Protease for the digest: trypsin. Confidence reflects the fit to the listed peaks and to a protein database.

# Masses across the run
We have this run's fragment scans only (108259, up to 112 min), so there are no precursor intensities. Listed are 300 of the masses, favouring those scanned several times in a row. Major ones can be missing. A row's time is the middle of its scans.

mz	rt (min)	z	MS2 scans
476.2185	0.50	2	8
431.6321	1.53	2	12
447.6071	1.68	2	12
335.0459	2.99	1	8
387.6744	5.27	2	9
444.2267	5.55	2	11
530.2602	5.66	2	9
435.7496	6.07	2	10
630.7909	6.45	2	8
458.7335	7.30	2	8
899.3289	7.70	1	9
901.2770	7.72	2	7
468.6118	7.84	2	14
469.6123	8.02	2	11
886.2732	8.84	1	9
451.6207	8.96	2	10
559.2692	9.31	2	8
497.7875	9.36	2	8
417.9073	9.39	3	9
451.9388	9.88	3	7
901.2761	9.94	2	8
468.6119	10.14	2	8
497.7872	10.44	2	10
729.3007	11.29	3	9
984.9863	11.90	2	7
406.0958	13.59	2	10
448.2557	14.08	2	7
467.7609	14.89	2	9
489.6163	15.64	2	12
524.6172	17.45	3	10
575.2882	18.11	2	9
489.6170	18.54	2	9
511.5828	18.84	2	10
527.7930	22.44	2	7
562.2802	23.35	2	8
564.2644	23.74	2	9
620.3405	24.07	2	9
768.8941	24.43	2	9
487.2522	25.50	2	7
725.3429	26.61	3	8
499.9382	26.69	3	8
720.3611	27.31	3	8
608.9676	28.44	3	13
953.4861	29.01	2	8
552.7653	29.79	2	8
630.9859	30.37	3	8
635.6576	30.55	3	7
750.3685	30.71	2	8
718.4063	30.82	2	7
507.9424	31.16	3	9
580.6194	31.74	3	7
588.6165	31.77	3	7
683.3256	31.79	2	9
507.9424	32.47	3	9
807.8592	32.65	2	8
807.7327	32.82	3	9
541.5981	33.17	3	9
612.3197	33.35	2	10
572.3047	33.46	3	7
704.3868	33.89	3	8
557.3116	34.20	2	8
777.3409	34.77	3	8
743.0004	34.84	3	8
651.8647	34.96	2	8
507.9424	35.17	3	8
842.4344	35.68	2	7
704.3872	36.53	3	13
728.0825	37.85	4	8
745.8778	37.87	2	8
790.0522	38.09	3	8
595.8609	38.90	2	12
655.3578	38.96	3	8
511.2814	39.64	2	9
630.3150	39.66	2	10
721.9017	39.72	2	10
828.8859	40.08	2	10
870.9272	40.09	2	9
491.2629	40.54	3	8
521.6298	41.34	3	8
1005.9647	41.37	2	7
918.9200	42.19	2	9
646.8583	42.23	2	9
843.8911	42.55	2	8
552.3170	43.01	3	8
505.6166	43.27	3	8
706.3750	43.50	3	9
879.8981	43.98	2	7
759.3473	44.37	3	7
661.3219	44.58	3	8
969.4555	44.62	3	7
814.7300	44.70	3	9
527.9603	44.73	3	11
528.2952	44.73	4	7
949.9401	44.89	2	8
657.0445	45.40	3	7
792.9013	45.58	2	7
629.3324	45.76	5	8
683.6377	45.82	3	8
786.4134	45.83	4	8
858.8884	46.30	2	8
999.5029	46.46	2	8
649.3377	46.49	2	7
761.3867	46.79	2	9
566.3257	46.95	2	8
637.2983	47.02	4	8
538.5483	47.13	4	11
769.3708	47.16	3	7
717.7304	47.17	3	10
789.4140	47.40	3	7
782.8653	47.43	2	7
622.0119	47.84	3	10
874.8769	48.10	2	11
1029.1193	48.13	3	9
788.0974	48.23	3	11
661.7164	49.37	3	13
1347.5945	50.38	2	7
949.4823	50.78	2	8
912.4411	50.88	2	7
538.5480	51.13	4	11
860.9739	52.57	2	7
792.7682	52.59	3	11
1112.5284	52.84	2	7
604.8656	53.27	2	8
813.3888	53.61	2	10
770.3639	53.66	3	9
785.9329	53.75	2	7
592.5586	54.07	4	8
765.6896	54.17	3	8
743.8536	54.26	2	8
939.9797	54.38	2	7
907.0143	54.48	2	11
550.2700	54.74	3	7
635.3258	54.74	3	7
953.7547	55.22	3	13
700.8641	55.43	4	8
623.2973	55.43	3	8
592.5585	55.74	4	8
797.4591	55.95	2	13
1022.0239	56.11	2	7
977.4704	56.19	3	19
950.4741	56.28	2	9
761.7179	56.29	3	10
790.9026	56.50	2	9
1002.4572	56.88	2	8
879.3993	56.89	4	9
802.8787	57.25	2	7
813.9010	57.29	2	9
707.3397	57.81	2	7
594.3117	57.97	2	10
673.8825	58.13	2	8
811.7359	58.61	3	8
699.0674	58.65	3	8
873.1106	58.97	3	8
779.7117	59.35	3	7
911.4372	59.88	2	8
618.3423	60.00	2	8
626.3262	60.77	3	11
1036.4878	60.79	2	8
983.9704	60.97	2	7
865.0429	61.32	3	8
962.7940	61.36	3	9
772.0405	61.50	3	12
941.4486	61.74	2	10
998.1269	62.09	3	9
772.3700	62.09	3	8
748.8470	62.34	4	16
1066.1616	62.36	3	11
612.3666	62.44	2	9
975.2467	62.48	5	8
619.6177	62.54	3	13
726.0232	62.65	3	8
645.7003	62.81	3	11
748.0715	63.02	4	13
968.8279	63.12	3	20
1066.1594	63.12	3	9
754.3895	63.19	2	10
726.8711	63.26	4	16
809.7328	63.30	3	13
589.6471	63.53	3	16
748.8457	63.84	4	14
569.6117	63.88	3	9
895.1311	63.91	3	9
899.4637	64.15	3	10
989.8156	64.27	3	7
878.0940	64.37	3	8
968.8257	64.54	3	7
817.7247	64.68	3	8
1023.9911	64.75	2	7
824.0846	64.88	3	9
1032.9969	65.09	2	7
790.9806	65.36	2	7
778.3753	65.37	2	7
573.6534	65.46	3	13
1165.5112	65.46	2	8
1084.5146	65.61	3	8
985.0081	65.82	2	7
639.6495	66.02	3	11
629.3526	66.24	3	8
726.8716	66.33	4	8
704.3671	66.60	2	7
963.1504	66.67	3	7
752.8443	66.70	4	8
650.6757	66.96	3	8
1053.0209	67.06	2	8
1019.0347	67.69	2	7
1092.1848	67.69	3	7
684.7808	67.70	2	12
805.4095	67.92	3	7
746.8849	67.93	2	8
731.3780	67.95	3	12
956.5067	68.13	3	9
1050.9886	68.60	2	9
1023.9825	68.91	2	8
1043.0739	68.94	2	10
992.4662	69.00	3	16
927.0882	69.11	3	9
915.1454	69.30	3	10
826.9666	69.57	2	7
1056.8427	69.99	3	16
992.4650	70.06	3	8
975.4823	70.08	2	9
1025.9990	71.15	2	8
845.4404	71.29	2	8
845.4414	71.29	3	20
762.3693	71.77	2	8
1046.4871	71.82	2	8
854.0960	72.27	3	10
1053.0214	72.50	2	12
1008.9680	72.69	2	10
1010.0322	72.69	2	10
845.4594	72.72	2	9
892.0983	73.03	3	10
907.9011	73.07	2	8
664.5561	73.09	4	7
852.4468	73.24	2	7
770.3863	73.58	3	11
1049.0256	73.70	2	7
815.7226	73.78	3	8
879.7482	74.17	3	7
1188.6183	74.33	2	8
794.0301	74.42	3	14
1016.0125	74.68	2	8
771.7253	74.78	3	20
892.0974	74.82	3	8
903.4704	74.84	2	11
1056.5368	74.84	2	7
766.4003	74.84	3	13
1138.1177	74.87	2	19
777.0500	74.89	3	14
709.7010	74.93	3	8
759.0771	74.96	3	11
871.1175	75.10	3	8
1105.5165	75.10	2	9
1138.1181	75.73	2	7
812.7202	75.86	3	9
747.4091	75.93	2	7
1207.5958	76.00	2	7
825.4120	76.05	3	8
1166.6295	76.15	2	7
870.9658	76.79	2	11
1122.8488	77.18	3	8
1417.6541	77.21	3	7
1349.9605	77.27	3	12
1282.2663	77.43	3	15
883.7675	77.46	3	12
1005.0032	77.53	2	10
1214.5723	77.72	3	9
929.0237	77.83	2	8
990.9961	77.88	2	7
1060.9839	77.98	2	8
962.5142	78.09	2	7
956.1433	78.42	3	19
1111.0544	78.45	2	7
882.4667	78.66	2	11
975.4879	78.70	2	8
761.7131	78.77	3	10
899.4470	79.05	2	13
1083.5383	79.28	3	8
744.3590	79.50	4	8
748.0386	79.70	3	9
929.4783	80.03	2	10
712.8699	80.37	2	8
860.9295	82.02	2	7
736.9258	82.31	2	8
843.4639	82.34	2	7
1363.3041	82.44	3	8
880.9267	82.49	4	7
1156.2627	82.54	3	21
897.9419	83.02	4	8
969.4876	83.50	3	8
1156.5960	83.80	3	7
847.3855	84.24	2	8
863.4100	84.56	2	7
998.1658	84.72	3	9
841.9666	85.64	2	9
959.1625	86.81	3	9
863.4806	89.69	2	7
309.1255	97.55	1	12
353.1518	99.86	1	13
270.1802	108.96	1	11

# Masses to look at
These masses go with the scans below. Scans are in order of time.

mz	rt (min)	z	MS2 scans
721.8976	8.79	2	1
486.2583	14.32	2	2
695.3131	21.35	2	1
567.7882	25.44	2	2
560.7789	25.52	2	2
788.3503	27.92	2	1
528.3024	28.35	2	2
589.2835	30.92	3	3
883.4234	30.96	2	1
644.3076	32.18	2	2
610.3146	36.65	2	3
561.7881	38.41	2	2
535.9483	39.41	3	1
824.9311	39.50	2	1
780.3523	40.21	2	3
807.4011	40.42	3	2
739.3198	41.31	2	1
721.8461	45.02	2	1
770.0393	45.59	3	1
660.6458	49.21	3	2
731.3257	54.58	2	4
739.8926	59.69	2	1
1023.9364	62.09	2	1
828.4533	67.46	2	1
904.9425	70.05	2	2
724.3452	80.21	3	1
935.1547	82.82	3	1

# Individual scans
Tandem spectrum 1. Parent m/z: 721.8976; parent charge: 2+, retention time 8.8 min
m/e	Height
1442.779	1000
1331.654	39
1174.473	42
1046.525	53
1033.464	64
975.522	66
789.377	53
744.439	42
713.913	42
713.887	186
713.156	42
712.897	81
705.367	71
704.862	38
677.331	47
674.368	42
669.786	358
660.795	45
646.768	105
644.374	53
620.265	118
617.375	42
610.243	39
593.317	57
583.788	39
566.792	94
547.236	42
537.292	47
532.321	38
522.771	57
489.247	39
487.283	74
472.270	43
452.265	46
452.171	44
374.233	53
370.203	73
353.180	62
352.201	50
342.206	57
Labelled peaks: -
Candidate sequences: none found

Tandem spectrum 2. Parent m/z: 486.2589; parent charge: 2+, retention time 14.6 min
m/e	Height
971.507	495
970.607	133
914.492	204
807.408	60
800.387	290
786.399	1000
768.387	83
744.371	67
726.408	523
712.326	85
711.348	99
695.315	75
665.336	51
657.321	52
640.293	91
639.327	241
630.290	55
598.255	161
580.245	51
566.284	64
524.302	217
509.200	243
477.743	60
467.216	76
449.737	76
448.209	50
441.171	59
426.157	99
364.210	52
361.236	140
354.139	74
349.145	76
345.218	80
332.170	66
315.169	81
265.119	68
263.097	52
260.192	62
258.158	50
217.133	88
Labelled peaks:
260.192: y2
361.236: y3
448.209: b4
477.743: p-17^2
524.302: y4
639.327: y5
712.326: b6
768.387: y6-18
786.399: y6
807.408: b7-18
914.492: y7
971.507: p
Candidate sequences:
1) GKFDYTLK	99%

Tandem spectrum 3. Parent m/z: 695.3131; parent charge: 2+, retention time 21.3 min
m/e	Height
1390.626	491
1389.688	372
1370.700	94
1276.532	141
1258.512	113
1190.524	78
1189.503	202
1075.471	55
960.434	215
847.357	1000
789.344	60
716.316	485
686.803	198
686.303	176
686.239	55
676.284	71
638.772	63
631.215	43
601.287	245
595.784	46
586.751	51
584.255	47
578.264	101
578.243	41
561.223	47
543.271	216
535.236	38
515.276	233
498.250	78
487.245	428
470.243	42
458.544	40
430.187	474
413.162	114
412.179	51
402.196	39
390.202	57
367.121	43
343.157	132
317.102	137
Labelled peaks:
343.157: internal-NDI
390.202: y4
402.196: a4
412.179: b4-18
413.162: b4-17
430.187: b4
487.245: y5
515.276: a5
543.271: b5
584.255: y6-17
586.751: y11-17^2
601.287: y6
638.772: y12^2
686.303: p-18^2
686.803: p-17^2
716.316: y7
789.344: b7
847.357: y8
960.434: y9
1075.471: y10
1189.503: y11
1258.512: y12-18
1276.532: y12
Candidate sequences:
1) ISNDIMDNPGDAK	99%

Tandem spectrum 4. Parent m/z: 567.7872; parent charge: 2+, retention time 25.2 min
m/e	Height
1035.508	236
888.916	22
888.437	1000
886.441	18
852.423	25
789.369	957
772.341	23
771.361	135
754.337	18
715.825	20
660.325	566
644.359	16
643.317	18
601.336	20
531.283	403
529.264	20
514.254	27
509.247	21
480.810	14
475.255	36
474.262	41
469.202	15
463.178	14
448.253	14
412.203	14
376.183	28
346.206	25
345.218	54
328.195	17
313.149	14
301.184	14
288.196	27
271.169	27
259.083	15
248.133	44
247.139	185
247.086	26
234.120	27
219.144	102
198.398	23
Labelled peaks: -
Candidate sequences: not identified

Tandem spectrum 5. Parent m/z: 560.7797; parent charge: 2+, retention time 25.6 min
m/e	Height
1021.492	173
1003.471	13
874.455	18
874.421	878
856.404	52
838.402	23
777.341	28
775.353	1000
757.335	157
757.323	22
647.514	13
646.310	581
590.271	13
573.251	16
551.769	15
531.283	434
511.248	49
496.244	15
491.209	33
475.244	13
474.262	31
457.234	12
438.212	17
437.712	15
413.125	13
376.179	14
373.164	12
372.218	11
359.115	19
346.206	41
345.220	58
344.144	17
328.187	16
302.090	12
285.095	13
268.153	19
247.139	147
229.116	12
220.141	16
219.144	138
Labelled peaks:
219.144: a2
229.116: internal-VE
247.139: b2
344.144: internal-VED
345.220: y3
346.206: b3
359.115: internal-DGEG
437.712: y8^2
457.234: y4-17
474.262: y4
475.244: b4
491.209: internal-FVED
511.248: y9^2
531.283: y5
551.769: p-18^2
590.271: b5
646.310: y6
757.335: y7-18
775.353: y7
856.404: y8-18
874.421: y8
1003.471: y9-18
1021.492: y9
Candidate sequences:
1) VFVEDGEGIR	99%

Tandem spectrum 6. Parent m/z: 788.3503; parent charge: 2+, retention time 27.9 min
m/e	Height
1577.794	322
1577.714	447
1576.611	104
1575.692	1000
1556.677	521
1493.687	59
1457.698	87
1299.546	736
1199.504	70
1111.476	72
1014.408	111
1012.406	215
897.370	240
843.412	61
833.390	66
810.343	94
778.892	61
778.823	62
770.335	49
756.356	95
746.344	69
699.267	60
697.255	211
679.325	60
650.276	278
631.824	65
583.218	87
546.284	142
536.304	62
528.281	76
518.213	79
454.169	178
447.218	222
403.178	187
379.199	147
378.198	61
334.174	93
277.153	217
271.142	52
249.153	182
Labelled peaks:
277.153: b2
378.198: b3
403.178: internal-TSVD
447.218: b4-18
454.169: y3
546.284: b5-18
583.218: y4
650.276: y11^2
679.325: b6
697.255: y5
746.344: y6-64
810.343: y6
897.370: y7
1012.406: y8
1111.476: y9
1299.546: y11
1575.692: p
Candidate sequences:
1) YLTSVDSINEM(ox)C(cam)K	99%

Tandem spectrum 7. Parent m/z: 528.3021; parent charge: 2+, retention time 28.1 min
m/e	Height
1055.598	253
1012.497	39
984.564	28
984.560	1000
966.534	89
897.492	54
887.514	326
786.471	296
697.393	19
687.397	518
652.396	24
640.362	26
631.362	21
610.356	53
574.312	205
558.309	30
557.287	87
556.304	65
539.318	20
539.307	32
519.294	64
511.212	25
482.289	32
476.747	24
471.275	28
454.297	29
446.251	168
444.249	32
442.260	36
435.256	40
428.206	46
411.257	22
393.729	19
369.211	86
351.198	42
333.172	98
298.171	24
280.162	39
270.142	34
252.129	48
Labelled peaks:
252.129: b3-18
270.142: b3
280.162: internal-PTV-18
298.171: internal-PTV
333.172: y3
351.198: b4-18
369.211: b4
393.729: y7^2
411.257: internal-PTVL
435.256: y8-18^2
442.260: internal-TVLQ
446.251: y4
454.297: a5
482.289: b5
519.294: p-18^2
556.304: y5-18
557.287: y5-17
574.312: y5
610.356: b6
652.396: internal-PTVLQI
687.397: y6
786.471: y7
887.514: y8
966.534: y9-18
984.564: y9
1055.598: p
Candidate sequences:
1) APTVLQIGEK	99%

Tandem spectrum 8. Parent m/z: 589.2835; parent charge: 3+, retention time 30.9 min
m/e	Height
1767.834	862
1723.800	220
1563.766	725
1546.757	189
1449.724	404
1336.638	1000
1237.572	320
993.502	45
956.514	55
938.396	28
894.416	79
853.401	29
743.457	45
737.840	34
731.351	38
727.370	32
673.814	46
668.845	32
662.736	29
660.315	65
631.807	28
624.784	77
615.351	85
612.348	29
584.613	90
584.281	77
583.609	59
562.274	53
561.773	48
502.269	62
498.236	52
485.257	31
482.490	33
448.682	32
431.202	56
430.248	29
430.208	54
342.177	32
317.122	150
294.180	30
Labelled peaks:
317.122: b3
430.208: b4
561.773: y10^2
562.274: y10^2 M+1
583.609: p-17^3
660.315: y12-17^2
993.502: y9
1237.572: y11
1336.638: y12
1449.724: y13
1563.766: y14
Candidate sequences:
1) AMNIVDEDGNRYIAGK	90%

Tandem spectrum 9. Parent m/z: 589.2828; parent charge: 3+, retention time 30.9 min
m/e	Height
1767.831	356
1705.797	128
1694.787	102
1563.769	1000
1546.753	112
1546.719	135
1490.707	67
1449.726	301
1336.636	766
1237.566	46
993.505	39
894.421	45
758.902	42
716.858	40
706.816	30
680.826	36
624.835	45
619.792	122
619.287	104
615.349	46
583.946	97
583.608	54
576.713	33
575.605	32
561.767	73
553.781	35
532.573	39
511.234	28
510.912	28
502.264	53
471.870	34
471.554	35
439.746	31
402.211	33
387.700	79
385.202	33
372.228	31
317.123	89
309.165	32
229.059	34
The same precursor as scan 8 and at about the same time. Shared peaks include scan 8's b3, y9, y10^2, y11, y12, y13 and y14.
Labelled peaks:
317.123: b3
439.746: y8^2
561.767: y10^2
583.608: p-17^3
583.946: p-17^3 M+1
619.287: y11^2
619.792: y11^2 M+1
716.858: y13-17^2
993.505: y9
1237.566: y11
1336.636: y12
1449.726: y13
1546.753: y14-17
1563.769: y14
1694.787: y15
Candidate sequences:
1) AMNIVDEDGNRYIAGK	90%

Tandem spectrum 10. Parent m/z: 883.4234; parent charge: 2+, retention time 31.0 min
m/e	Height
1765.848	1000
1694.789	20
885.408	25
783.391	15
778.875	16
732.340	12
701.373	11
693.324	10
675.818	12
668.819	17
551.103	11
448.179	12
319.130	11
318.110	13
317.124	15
Labelled peaks:
317.124: b3
668.819: y12^2
1694.789: y15
1765.848: p
Candidate sequences:
1) AMNIVDEDGNRYIAGK	60%
2) anything else	40%

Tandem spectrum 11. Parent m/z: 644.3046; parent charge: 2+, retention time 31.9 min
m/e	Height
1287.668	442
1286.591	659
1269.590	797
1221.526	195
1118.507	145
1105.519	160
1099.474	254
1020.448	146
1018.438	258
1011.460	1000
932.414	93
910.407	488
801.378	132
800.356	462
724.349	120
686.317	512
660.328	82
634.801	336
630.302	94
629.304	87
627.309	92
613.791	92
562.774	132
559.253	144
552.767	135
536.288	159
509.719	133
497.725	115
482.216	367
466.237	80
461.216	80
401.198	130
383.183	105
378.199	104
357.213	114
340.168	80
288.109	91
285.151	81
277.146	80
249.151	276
Labelled peaks:
378.199: b3
401.198: internal-LTGE
482.216: y4
497.725: y9-17^2
562.774: y10^2
724.349: y6
910.407: y8
1011.460: y9
Candidate sequences:
1) YLTGELEYDGK	99%

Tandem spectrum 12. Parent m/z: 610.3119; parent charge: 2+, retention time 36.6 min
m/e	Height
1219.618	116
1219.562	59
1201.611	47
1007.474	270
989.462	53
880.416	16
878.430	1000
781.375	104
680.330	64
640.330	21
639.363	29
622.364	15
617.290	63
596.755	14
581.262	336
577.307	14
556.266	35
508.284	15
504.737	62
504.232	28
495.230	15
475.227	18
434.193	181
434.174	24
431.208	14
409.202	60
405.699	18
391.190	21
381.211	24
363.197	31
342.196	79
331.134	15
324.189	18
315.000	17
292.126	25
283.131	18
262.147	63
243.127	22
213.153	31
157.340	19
Labelled peaks:
213.153: b2
262.147: y2
324.189: b3-18
342.196: b3
391.190: y7^2
431.208: y8-17^2
434.193: y4
495.230: y9-18^2
504.232: y9^2
581.262: y5
617.290: internal-PTVFGD
639.363: b6
680.330: y6
781.375: y7
878.430: y8
989.462: y9-18
1007.474: y9
1219.618: p
Candidate sequences:
1) VIEPTVFGDSR	99%

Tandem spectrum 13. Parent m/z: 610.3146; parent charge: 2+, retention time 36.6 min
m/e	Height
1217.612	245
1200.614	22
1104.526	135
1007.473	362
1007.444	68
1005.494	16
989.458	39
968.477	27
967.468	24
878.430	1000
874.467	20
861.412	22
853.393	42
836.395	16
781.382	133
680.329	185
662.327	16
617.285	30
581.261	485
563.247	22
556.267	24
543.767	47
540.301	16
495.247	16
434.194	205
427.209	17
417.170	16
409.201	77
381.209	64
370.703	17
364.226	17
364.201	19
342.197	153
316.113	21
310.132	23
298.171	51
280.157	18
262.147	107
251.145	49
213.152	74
The same precursor as scan 12 and at about the same time. The peaks in common include that scan's b3, y2, y4, y5, y6, y7, y8 and y9.
Labelled peaks:
262.147: y2
298.171: internal-PTV
342.197: b3
417.170: y4-17
434.194: y4
540.301: b5
563.247: y5-18
581.261: y5
617.285: internal-PTVFGD
662.327: y6-18
680.329: y6
781.382: y7
861.412: y8-17
878.430: y8
989.458: y9-18
1007.473: y9
Candidate sequences:
1) VIEPTVFGDSR	99%

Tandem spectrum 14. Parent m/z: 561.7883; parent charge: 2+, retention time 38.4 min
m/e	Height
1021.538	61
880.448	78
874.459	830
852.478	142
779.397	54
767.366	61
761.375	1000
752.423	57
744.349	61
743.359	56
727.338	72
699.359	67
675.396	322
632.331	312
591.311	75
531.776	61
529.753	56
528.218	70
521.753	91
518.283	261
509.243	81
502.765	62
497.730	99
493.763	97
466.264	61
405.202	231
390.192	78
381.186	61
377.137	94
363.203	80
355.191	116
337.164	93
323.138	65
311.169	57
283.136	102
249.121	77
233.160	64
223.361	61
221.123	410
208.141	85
Labelled peaks:
221.123: a2
249.121: b2
381.186: y6^2
405.202: y3
502.765: y8-17^2
518.283: y4
632.331: y5
743.359: y6-18
744.349: y6-17
761.375: y6
874.459: y7
1021.538: y8
Candidate sequences:
1) TFIENLTER	99%

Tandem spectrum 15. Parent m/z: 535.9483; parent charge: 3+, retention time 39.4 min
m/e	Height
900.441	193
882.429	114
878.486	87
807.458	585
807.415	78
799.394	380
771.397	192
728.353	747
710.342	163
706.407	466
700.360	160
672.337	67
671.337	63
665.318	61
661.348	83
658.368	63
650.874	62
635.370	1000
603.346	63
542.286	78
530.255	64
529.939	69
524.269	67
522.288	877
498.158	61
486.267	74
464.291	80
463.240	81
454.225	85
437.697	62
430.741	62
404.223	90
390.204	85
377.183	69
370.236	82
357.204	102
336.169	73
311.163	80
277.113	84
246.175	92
Labelled peaks:
246.175: y2
277.113: internal-FE
336.169: b7^2
357.204: y3-18
370.236: b4
404.223: y7^2
430.741: y8-18^2
522.288: y4
524.269: y10-17^2
529.939: p-18^3
542.286: b6
635.370: y5
671.337: b7
672.337: b14-17^2
700.360: a8
706.407: y6
710.342: b8-18
728.353: b8
771.397: a9
799.394: b9
807.458: y7
878.486: y8
882.429: b10-18
900.441: b10
Candidate sequences:
1) KIAGDGEGATALFEVK	90%

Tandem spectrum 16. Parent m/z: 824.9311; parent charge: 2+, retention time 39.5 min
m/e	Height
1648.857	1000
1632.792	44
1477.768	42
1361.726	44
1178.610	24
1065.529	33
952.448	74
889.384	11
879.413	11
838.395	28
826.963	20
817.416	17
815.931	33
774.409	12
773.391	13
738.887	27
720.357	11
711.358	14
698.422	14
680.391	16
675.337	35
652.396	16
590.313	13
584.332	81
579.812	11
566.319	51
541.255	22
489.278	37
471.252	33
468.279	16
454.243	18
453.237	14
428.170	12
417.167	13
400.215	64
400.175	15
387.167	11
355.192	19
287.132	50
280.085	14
Labelled peaks:
287.132: b3
400.215: b4
453.237: b5-18
471.252: b5
489.278: y4
566.319: b6-18
584.332: b6
675.337: y6
680.391: b7-17
738.887: y13^2
774.409: y14^2
815.931: p-18^2
838.395: y7
952.448: y8
1065.529: y9
1178.610: y10
1648.857: p
Candidate sequences:
1) TANIALLNYADGEKR	99%

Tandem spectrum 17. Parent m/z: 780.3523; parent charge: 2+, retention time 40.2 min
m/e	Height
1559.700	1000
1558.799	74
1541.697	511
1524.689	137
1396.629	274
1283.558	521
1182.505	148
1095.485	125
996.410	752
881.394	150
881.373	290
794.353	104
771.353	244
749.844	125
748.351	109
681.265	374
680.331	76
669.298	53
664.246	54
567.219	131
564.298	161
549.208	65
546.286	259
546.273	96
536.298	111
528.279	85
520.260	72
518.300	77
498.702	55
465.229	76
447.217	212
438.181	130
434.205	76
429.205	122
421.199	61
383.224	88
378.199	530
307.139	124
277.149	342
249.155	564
Against scan 6, this peptide measures about 16.00 Da lighter. The peaks in common include scan 6's b2 and b3. Shifted by that mass: scan 6's y3 to 438.181, y4 to 567.219, y5 to 681.265, y6 to 794.353, y7 to 881.394.
Labelled peaks:
249.155: a2
277.149: b2
307.139: y2
378.199: b3
438.181: y3
447.217: b4-18
465.229: b4
498.702: y8^2
546.286: b5-18
549.208: y4-18
564.298: b5
567.219: y4
664.246: y5-17
681.265: y5
748.351: b7-18
771.353: p-18^2
794.353: y6
881.394: y7
996.410: y8
1095.485: y9
1182.505: y10
1283.558: y11
1396.629: y12
1559.700: p
Candidate sequences:
1) YLTSVDSINEMC(cam)K	99%

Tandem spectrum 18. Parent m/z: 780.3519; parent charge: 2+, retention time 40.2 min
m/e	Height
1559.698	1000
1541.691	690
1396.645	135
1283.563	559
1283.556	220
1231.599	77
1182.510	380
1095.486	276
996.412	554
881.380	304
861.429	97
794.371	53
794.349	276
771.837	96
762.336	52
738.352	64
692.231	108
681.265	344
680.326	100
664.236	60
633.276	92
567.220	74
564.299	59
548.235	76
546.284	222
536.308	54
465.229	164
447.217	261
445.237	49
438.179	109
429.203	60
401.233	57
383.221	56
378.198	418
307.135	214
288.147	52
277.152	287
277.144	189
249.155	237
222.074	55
Same precursor as scan 17 and at about the same time. The peaks in common include scan 17's y5, y6, y7, y8, y9, y10, y11 and y12.
Labelled peaks:
249.155: a2
277.152: b2
378.198: b3
438.179: y3
447.217: b4-18
465.229: b4
536.308: a5
546.284: b5-18
548.235: y9^2
564.299: b5
567.220: y4
633.276: y11-18^2
664.236: y5-17
681.265: y5
771.837: p-17^2
794.349: y6
861.429: b8-18
881.380: y7
996.412: y8
1095.486: y9
1182.510: y10
1283.563: y11
1396.645: y12
1559.698: p
Candidate sequences:
1) YLTSVDSINEMC(cam)K	99%

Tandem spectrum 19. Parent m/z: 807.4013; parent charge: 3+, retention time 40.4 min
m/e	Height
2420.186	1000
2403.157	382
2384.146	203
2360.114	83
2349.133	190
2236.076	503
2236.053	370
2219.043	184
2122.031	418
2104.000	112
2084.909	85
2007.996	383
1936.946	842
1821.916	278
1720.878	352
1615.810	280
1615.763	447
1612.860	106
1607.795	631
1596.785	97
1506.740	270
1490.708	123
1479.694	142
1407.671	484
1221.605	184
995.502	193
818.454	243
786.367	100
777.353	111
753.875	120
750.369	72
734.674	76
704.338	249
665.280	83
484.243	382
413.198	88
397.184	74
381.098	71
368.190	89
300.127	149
Labelled peaks:
300.127: internal-NNA
484.243: b5
704.338: y13^2
753.875: y14^2
818.454: y7
995.502: b10-18
1221.605: y11
1407.671: y13
1506.740: y14
1607.795: y15
1720.878: y16
1821.916: y17
1936.946: y18
2007.996: y19
2104.000: y20-18
2122.031: y20
2219.043: y21-17
2236.076: y21
2349.133: y22
2420.186: p
Candidate sequences:
1) ALNNADTITVGEC(cam)SGVTLEEAKK	99%

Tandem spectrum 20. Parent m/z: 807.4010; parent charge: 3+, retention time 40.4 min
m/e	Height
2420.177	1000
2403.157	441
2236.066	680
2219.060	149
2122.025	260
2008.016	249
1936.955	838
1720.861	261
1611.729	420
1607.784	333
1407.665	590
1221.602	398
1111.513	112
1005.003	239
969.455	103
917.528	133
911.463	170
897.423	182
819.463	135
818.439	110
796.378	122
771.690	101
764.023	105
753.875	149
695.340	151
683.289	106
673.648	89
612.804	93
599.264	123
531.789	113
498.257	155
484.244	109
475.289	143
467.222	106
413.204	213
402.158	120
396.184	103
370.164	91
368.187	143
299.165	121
The same precursor as scan 19 and at about the same time. Shared peaks include scan 19's y13, y14^2, y15, y16, y18, y19, y20 and y21.
Labelled peaks:
299.165: b3
396.184: b4-17
402.158: internal-NADT
467.222: b5-17
475.289: y4
484.244: b5
683.289: b7-17
695.340: y13-18^2
753.875: y14^2
796.378: b8-17
897.423: b9-17
911.463: y17^2
917.528: y8
1221.602: y11
1407.665: y13
1607.784: y15
1720.861: y16
1936.955: y18
2008.016: y19
2122.025: y20
2219.060: y21-17
2236.066: y21
2420.177: p
Candidate sequences:
1) ALNNADTITVGEC(cam)SGVTLEEAKK	99%

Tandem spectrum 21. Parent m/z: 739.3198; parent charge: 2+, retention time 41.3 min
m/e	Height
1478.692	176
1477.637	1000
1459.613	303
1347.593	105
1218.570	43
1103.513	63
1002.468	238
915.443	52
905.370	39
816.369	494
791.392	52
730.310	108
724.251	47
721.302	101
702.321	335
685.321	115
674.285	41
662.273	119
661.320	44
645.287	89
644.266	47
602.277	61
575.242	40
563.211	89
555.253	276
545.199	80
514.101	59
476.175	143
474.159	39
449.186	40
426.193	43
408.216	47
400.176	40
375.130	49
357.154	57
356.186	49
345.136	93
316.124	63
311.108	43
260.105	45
Labelled peaks:
260.105: b3
345.136: internal-GADT
375.130: b4
400.176: y6-17^2
408.216: y3
476.175: b5
545.199: b6-18
555.253: y4
563.211: b6
644.266: b7-18
645.287: y11^2
662.273: b7
702.321: y5
730.310: p-18^2
816.369: y6
905.370: b9-18
915.443: y7
1002.468: y8
1103.513: y9
1218.570: y10
1477.637: p
Candidate sequences:
1) MGADTSVNFM(ox)NFK	99%

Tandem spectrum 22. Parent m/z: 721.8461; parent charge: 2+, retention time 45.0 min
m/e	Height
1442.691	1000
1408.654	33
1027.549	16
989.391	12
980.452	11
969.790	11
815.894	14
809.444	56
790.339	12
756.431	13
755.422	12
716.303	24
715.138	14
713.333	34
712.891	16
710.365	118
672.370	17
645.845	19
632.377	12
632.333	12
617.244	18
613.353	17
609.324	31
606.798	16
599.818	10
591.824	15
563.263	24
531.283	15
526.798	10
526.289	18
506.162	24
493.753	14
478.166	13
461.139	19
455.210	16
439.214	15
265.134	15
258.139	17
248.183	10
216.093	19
Labelled peaks:
258.139: y2-18
439.214: y3
506.162: b4
526.289: y9^2
599.818: y10^2
609.324: y5
617.244: b5-17
710.365: y6
713.333: p-17^2
716.303: b6-17
809.444: y7
1442.691: p
Candidate sequences:
1) C(pyrocam)TFNKVTGLYEK	75%
2) anything else	25%

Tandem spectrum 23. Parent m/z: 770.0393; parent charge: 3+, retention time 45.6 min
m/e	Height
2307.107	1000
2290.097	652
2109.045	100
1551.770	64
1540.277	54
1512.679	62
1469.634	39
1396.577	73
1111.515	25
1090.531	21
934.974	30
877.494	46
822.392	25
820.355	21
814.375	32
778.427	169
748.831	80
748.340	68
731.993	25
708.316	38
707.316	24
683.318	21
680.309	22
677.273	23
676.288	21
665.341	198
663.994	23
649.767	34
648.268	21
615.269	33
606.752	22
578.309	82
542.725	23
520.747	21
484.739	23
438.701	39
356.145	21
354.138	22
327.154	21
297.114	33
Labelled peaks:
354.138: b4-17
578.309: y6
606.752: b12-17^2
615.269: b12^2
665.341: y7
707.316: b14-18^2
778.427: y8
822.392: b16^2
877.494: y9
1090.531: y22^2
1512.679: b15-18
1551.770: y15
Candidate sequences:
1) QANGAALMHYGDTTVLSTATASK	90%

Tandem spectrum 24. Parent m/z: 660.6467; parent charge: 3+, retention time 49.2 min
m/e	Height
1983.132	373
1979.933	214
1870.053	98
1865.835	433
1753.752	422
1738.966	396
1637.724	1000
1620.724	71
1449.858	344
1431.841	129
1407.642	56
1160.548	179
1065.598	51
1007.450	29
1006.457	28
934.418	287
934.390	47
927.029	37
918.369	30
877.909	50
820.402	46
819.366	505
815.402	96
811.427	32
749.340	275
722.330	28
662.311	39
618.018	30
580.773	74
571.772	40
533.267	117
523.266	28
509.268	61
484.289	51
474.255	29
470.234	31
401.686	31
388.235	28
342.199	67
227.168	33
Labelled peaks:
342.199: b3
401.686: y7-18^2
470.234: internal-PRDT
523.266: b9^2
533.267: y4
571.772: b10-18^2
580.773: b10^2
662.311: y5
749.340: y6
811.427: b7
918.369: y8-17
1160.548: b10
1620.724: y14-18
1753.752: y15
Candidate sequences:
1) ILDPRDTYADASEWEAK	99%

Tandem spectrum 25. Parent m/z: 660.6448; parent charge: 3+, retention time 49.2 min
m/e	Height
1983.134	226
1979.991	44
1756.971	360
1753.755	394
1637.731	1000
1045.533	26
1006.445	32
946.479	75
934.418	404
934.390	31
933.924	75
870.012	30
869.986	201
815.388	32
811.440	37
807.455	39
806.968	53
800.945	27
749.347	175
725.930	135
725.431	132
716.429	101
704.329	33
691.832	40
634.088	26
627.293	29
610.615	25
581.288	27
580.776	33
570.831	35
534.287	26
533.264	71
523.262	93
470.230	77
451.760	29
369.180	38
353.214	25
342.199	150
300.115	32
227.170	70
The same precursor as scan 24 and at about the same time. Shared peaks include scan 24's b3, b7, b9^2, b10^2, y4, y6 and y15.
Labelled peaks:
227.170: b2
342.199: b3
470.230: internal-PRDT
523.262: b9^2
533.264: y4
580.776: b10^2
704.329: internal-PRDTYA
749.347: y6
811.440: b7
933.924: y16^2
1006.445: y9
1045.533: b9
1753.755: y15
Candidate sequences:
1) ILDPRDTYADASEWEAK	99%

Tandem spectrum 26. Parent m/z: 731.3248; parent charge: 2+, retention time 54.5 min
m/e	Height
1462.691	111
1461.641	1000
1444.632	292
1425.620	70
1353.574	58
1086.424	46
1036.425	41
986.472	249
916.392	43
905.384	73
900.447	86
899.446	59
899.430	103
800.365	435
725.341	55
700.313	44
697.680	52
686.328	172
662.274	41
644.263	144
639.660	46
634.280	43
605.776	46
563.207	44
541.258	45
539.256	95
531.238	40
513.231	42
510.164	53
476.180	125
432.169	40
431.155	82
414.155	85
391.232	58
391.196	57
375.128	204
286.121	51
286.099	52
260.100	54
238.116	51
Against scan 21, the neutral mass is about 15.99 Da lighter. Recurring here: that scan's b3, b4, b5, b6 and b7. Moved by the same mass: scan 21's y4 to 539.256, y5 to 686.328, y6 to 800.365, y7 to 899.446, y8 to 986.472.
Labelled peaks:
260.100: b3
375.128: b4
391.196: y3-17
476.180: b5
539.256: y4
563.207: b6
634.280: a7
644.263: b7-18
662.274: b7
686.328: y5
800.365: y6
899.446: y7
905.384: b9-18
986.472: y8
1036.425: b10-18
1461.641: p
Candidate sequences:
1) MGADTSVNFMNFK	99%

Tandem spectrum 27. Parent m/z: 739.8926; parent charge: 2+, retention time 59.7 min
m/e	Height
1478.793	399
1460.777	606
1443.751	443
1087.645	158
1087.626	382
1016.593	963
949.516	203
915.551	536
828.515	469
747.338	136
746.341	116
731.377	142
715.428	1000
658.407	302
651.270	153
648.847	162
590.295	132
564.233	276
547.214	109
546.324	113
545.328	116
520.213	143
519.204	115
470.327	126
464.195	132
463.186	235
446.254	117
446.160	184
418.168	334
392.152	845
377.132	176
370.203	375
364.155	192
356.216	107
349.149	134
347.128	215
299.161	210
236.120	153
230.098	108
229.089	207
Labelled peaks:
229.089: b2
349.149: internal-NYA
364.155: a3
392.152: b3
446.160: b4-17
446.254: y4
463.186: b4
545.328: y5
547.214: b5-17
564.233: b5
651.270: b6
658.407: y6
715.428: y7
731.377: p-17^2
746.341: b7-18
747.338: b7-17
828.515: y8
915.551: y9
1016.593: y10
1087.645: y11
Candidate sequences:
1) NNYATSLGLVDALK	99%

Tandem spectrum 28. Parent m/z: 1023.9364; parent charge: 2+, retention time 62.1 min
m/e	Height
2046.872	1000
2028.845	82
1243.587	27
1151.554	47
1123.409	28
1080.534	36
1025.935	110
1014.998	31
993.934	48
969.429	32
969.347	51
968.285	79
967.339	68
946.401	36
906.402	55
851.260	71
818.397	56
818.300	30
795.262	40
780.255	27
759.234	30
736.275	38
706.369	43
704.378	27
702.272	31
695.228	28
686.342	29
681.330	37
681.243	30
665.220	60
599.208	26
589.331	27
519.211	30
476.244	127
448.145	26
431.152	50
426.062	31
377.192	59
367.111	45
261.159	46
Labelled peaks:
448.145: b4
476.244: y4
589.331: y5
686.342: y6-18
795.262: b7
818.397: y7
906.402: y16-18^2
967.339: b9
1080.534: y9
1151.554: y10
2046.872: p
Candidate sequences:
1) GC(cam)TEDTMTAVYNDLDSVR	90%

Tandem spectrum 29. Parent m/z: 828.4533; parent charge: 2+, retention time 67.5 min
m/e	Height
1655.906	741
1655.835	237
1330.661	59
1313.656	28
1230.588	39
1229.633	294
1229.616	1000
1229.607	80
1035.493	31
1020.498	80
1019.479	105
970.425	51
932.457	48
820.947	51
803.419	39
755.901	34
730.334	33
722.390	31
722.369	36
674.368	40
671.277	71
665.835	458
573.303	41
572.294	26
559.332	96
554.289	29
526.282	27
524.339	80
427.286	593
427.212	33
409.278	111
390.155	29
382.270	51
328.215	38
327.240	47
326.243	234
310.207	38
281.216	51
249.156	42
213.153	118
Labelled peaks:
326.243: b3
409.278: b4-18
427.286: b4
524.339: b5
559.332: y5
665.835: y12^2
674.368: y6
722.390: y13^2
803.419: y7
932.457: y8
1019.479: y9
1229.633: y11
1313.656: y12-17
1330.661: y12
1655.906: p
Candidate sequences:
1) VLITPISEEDLADIK	99%

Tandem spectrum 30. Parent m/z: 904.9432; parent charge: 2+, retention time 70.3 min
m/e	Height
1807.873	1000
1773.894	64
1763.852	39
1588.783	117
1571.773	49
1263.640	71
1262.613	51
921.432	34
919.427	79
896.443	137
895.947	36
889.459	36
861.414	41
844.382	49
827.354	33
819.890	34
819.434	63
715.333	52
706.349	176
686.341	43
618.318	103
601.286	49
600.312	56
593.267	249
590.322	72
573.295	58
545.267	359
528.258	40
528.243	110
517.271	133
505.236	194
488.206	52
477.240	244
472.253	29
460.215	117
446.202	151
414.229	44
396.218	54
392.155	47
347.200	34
Labelled peaks: -
Candidate sequences: unknown

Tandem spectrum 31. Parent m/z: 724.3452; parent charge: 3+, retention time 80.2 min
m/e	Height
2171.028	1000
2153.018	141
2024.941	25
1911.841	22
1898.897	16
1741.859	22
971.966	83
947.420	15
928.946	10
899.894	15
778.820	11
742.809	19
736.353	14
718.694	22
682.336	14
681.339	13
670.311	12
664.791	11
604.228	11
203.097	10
Labelled peaks:
681.339: y19^3
682.336: b7-18
736.353: y13^2
971.966: y18^2
1911.841: b18
2024.941: b19
Candidate sequences:
1) EVSDGVIAPGYTEEALEILK and a calcium ion in place of two protons (+37.947 Da), position not fixed by the fragments	40%
2) anything else	60%

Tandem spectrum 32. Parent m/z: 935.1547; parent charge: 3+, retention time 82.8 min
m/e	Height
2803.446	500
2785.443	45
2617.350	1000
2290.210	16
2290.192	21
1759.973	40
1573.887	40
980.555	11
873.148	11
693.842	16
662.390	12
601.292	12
Labelled peaks:
662.390: y5
693.842: b13^2
980.555: y17^2
1573.887: y13
1759.973: y15
2290.210: y20
2617.350: y23
2803.446: p
Candidate sequences:
1) SVPTEQSDLSSVRPPYAVLDNFILR	90%

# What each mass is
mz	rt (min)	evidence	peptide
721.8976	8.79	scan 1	unlabelled
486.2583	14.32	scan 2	GKFDYTLK
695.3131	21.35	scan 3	ISNDIMDNPGDAK
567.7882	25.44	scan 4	unlabelled
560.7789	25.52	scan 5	VFVEDGEGIR
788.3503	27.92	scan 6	YLTSVDSINEM(ox)C(cam)K
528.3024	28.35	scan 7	APTVLQIGEK
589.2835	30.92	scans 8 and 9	AMNIVDEDGNRYIAGK
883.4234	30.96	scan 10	AMNIVDEDGNRYIAGK (uncertain)
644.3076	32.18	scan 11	YLTGELEYDGK
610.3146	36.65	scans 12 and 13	VIEPTVFGDSR
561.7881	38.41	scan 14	TFIENLTER
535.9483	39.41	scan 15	KIAGDGEGATALFEVK
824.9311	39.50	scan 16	TANIALLNYADGEKR
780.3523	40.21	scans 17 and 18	YLTSVDSINEMC(cam)K
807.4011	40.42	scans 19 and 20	ALNNADTITVGEC(cam)SGVTLEEAKK
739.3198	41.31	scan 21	MGADTSVNFM(ox)NFK
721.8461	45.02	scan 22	C(pyrocam)TFNKVTGLYEK (uncertain)
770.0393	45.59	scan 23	QANGAALMHYGDTTVLSTATASK
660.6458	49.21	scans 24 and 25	ILDPRDTYADASEWEAK
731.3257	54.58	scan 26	MGADTSVNFMNFK
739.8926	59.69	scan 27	NNYATSLGLVDALK
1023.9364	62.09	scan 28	GC(cam)TEDTMTAVYNDLDSVR
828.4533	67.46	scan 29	VLITPISEEDLADIK
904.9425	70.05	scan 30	unlabelled
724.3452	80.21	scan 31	EVSDGVIAPGYTEEALEILK and a calcium ion in place of two protons (+37.947 Da), position not fixed by the fragments (only a guess)
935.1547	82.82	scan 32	SVPTEQSDLSSVRPPYAVLDNFILR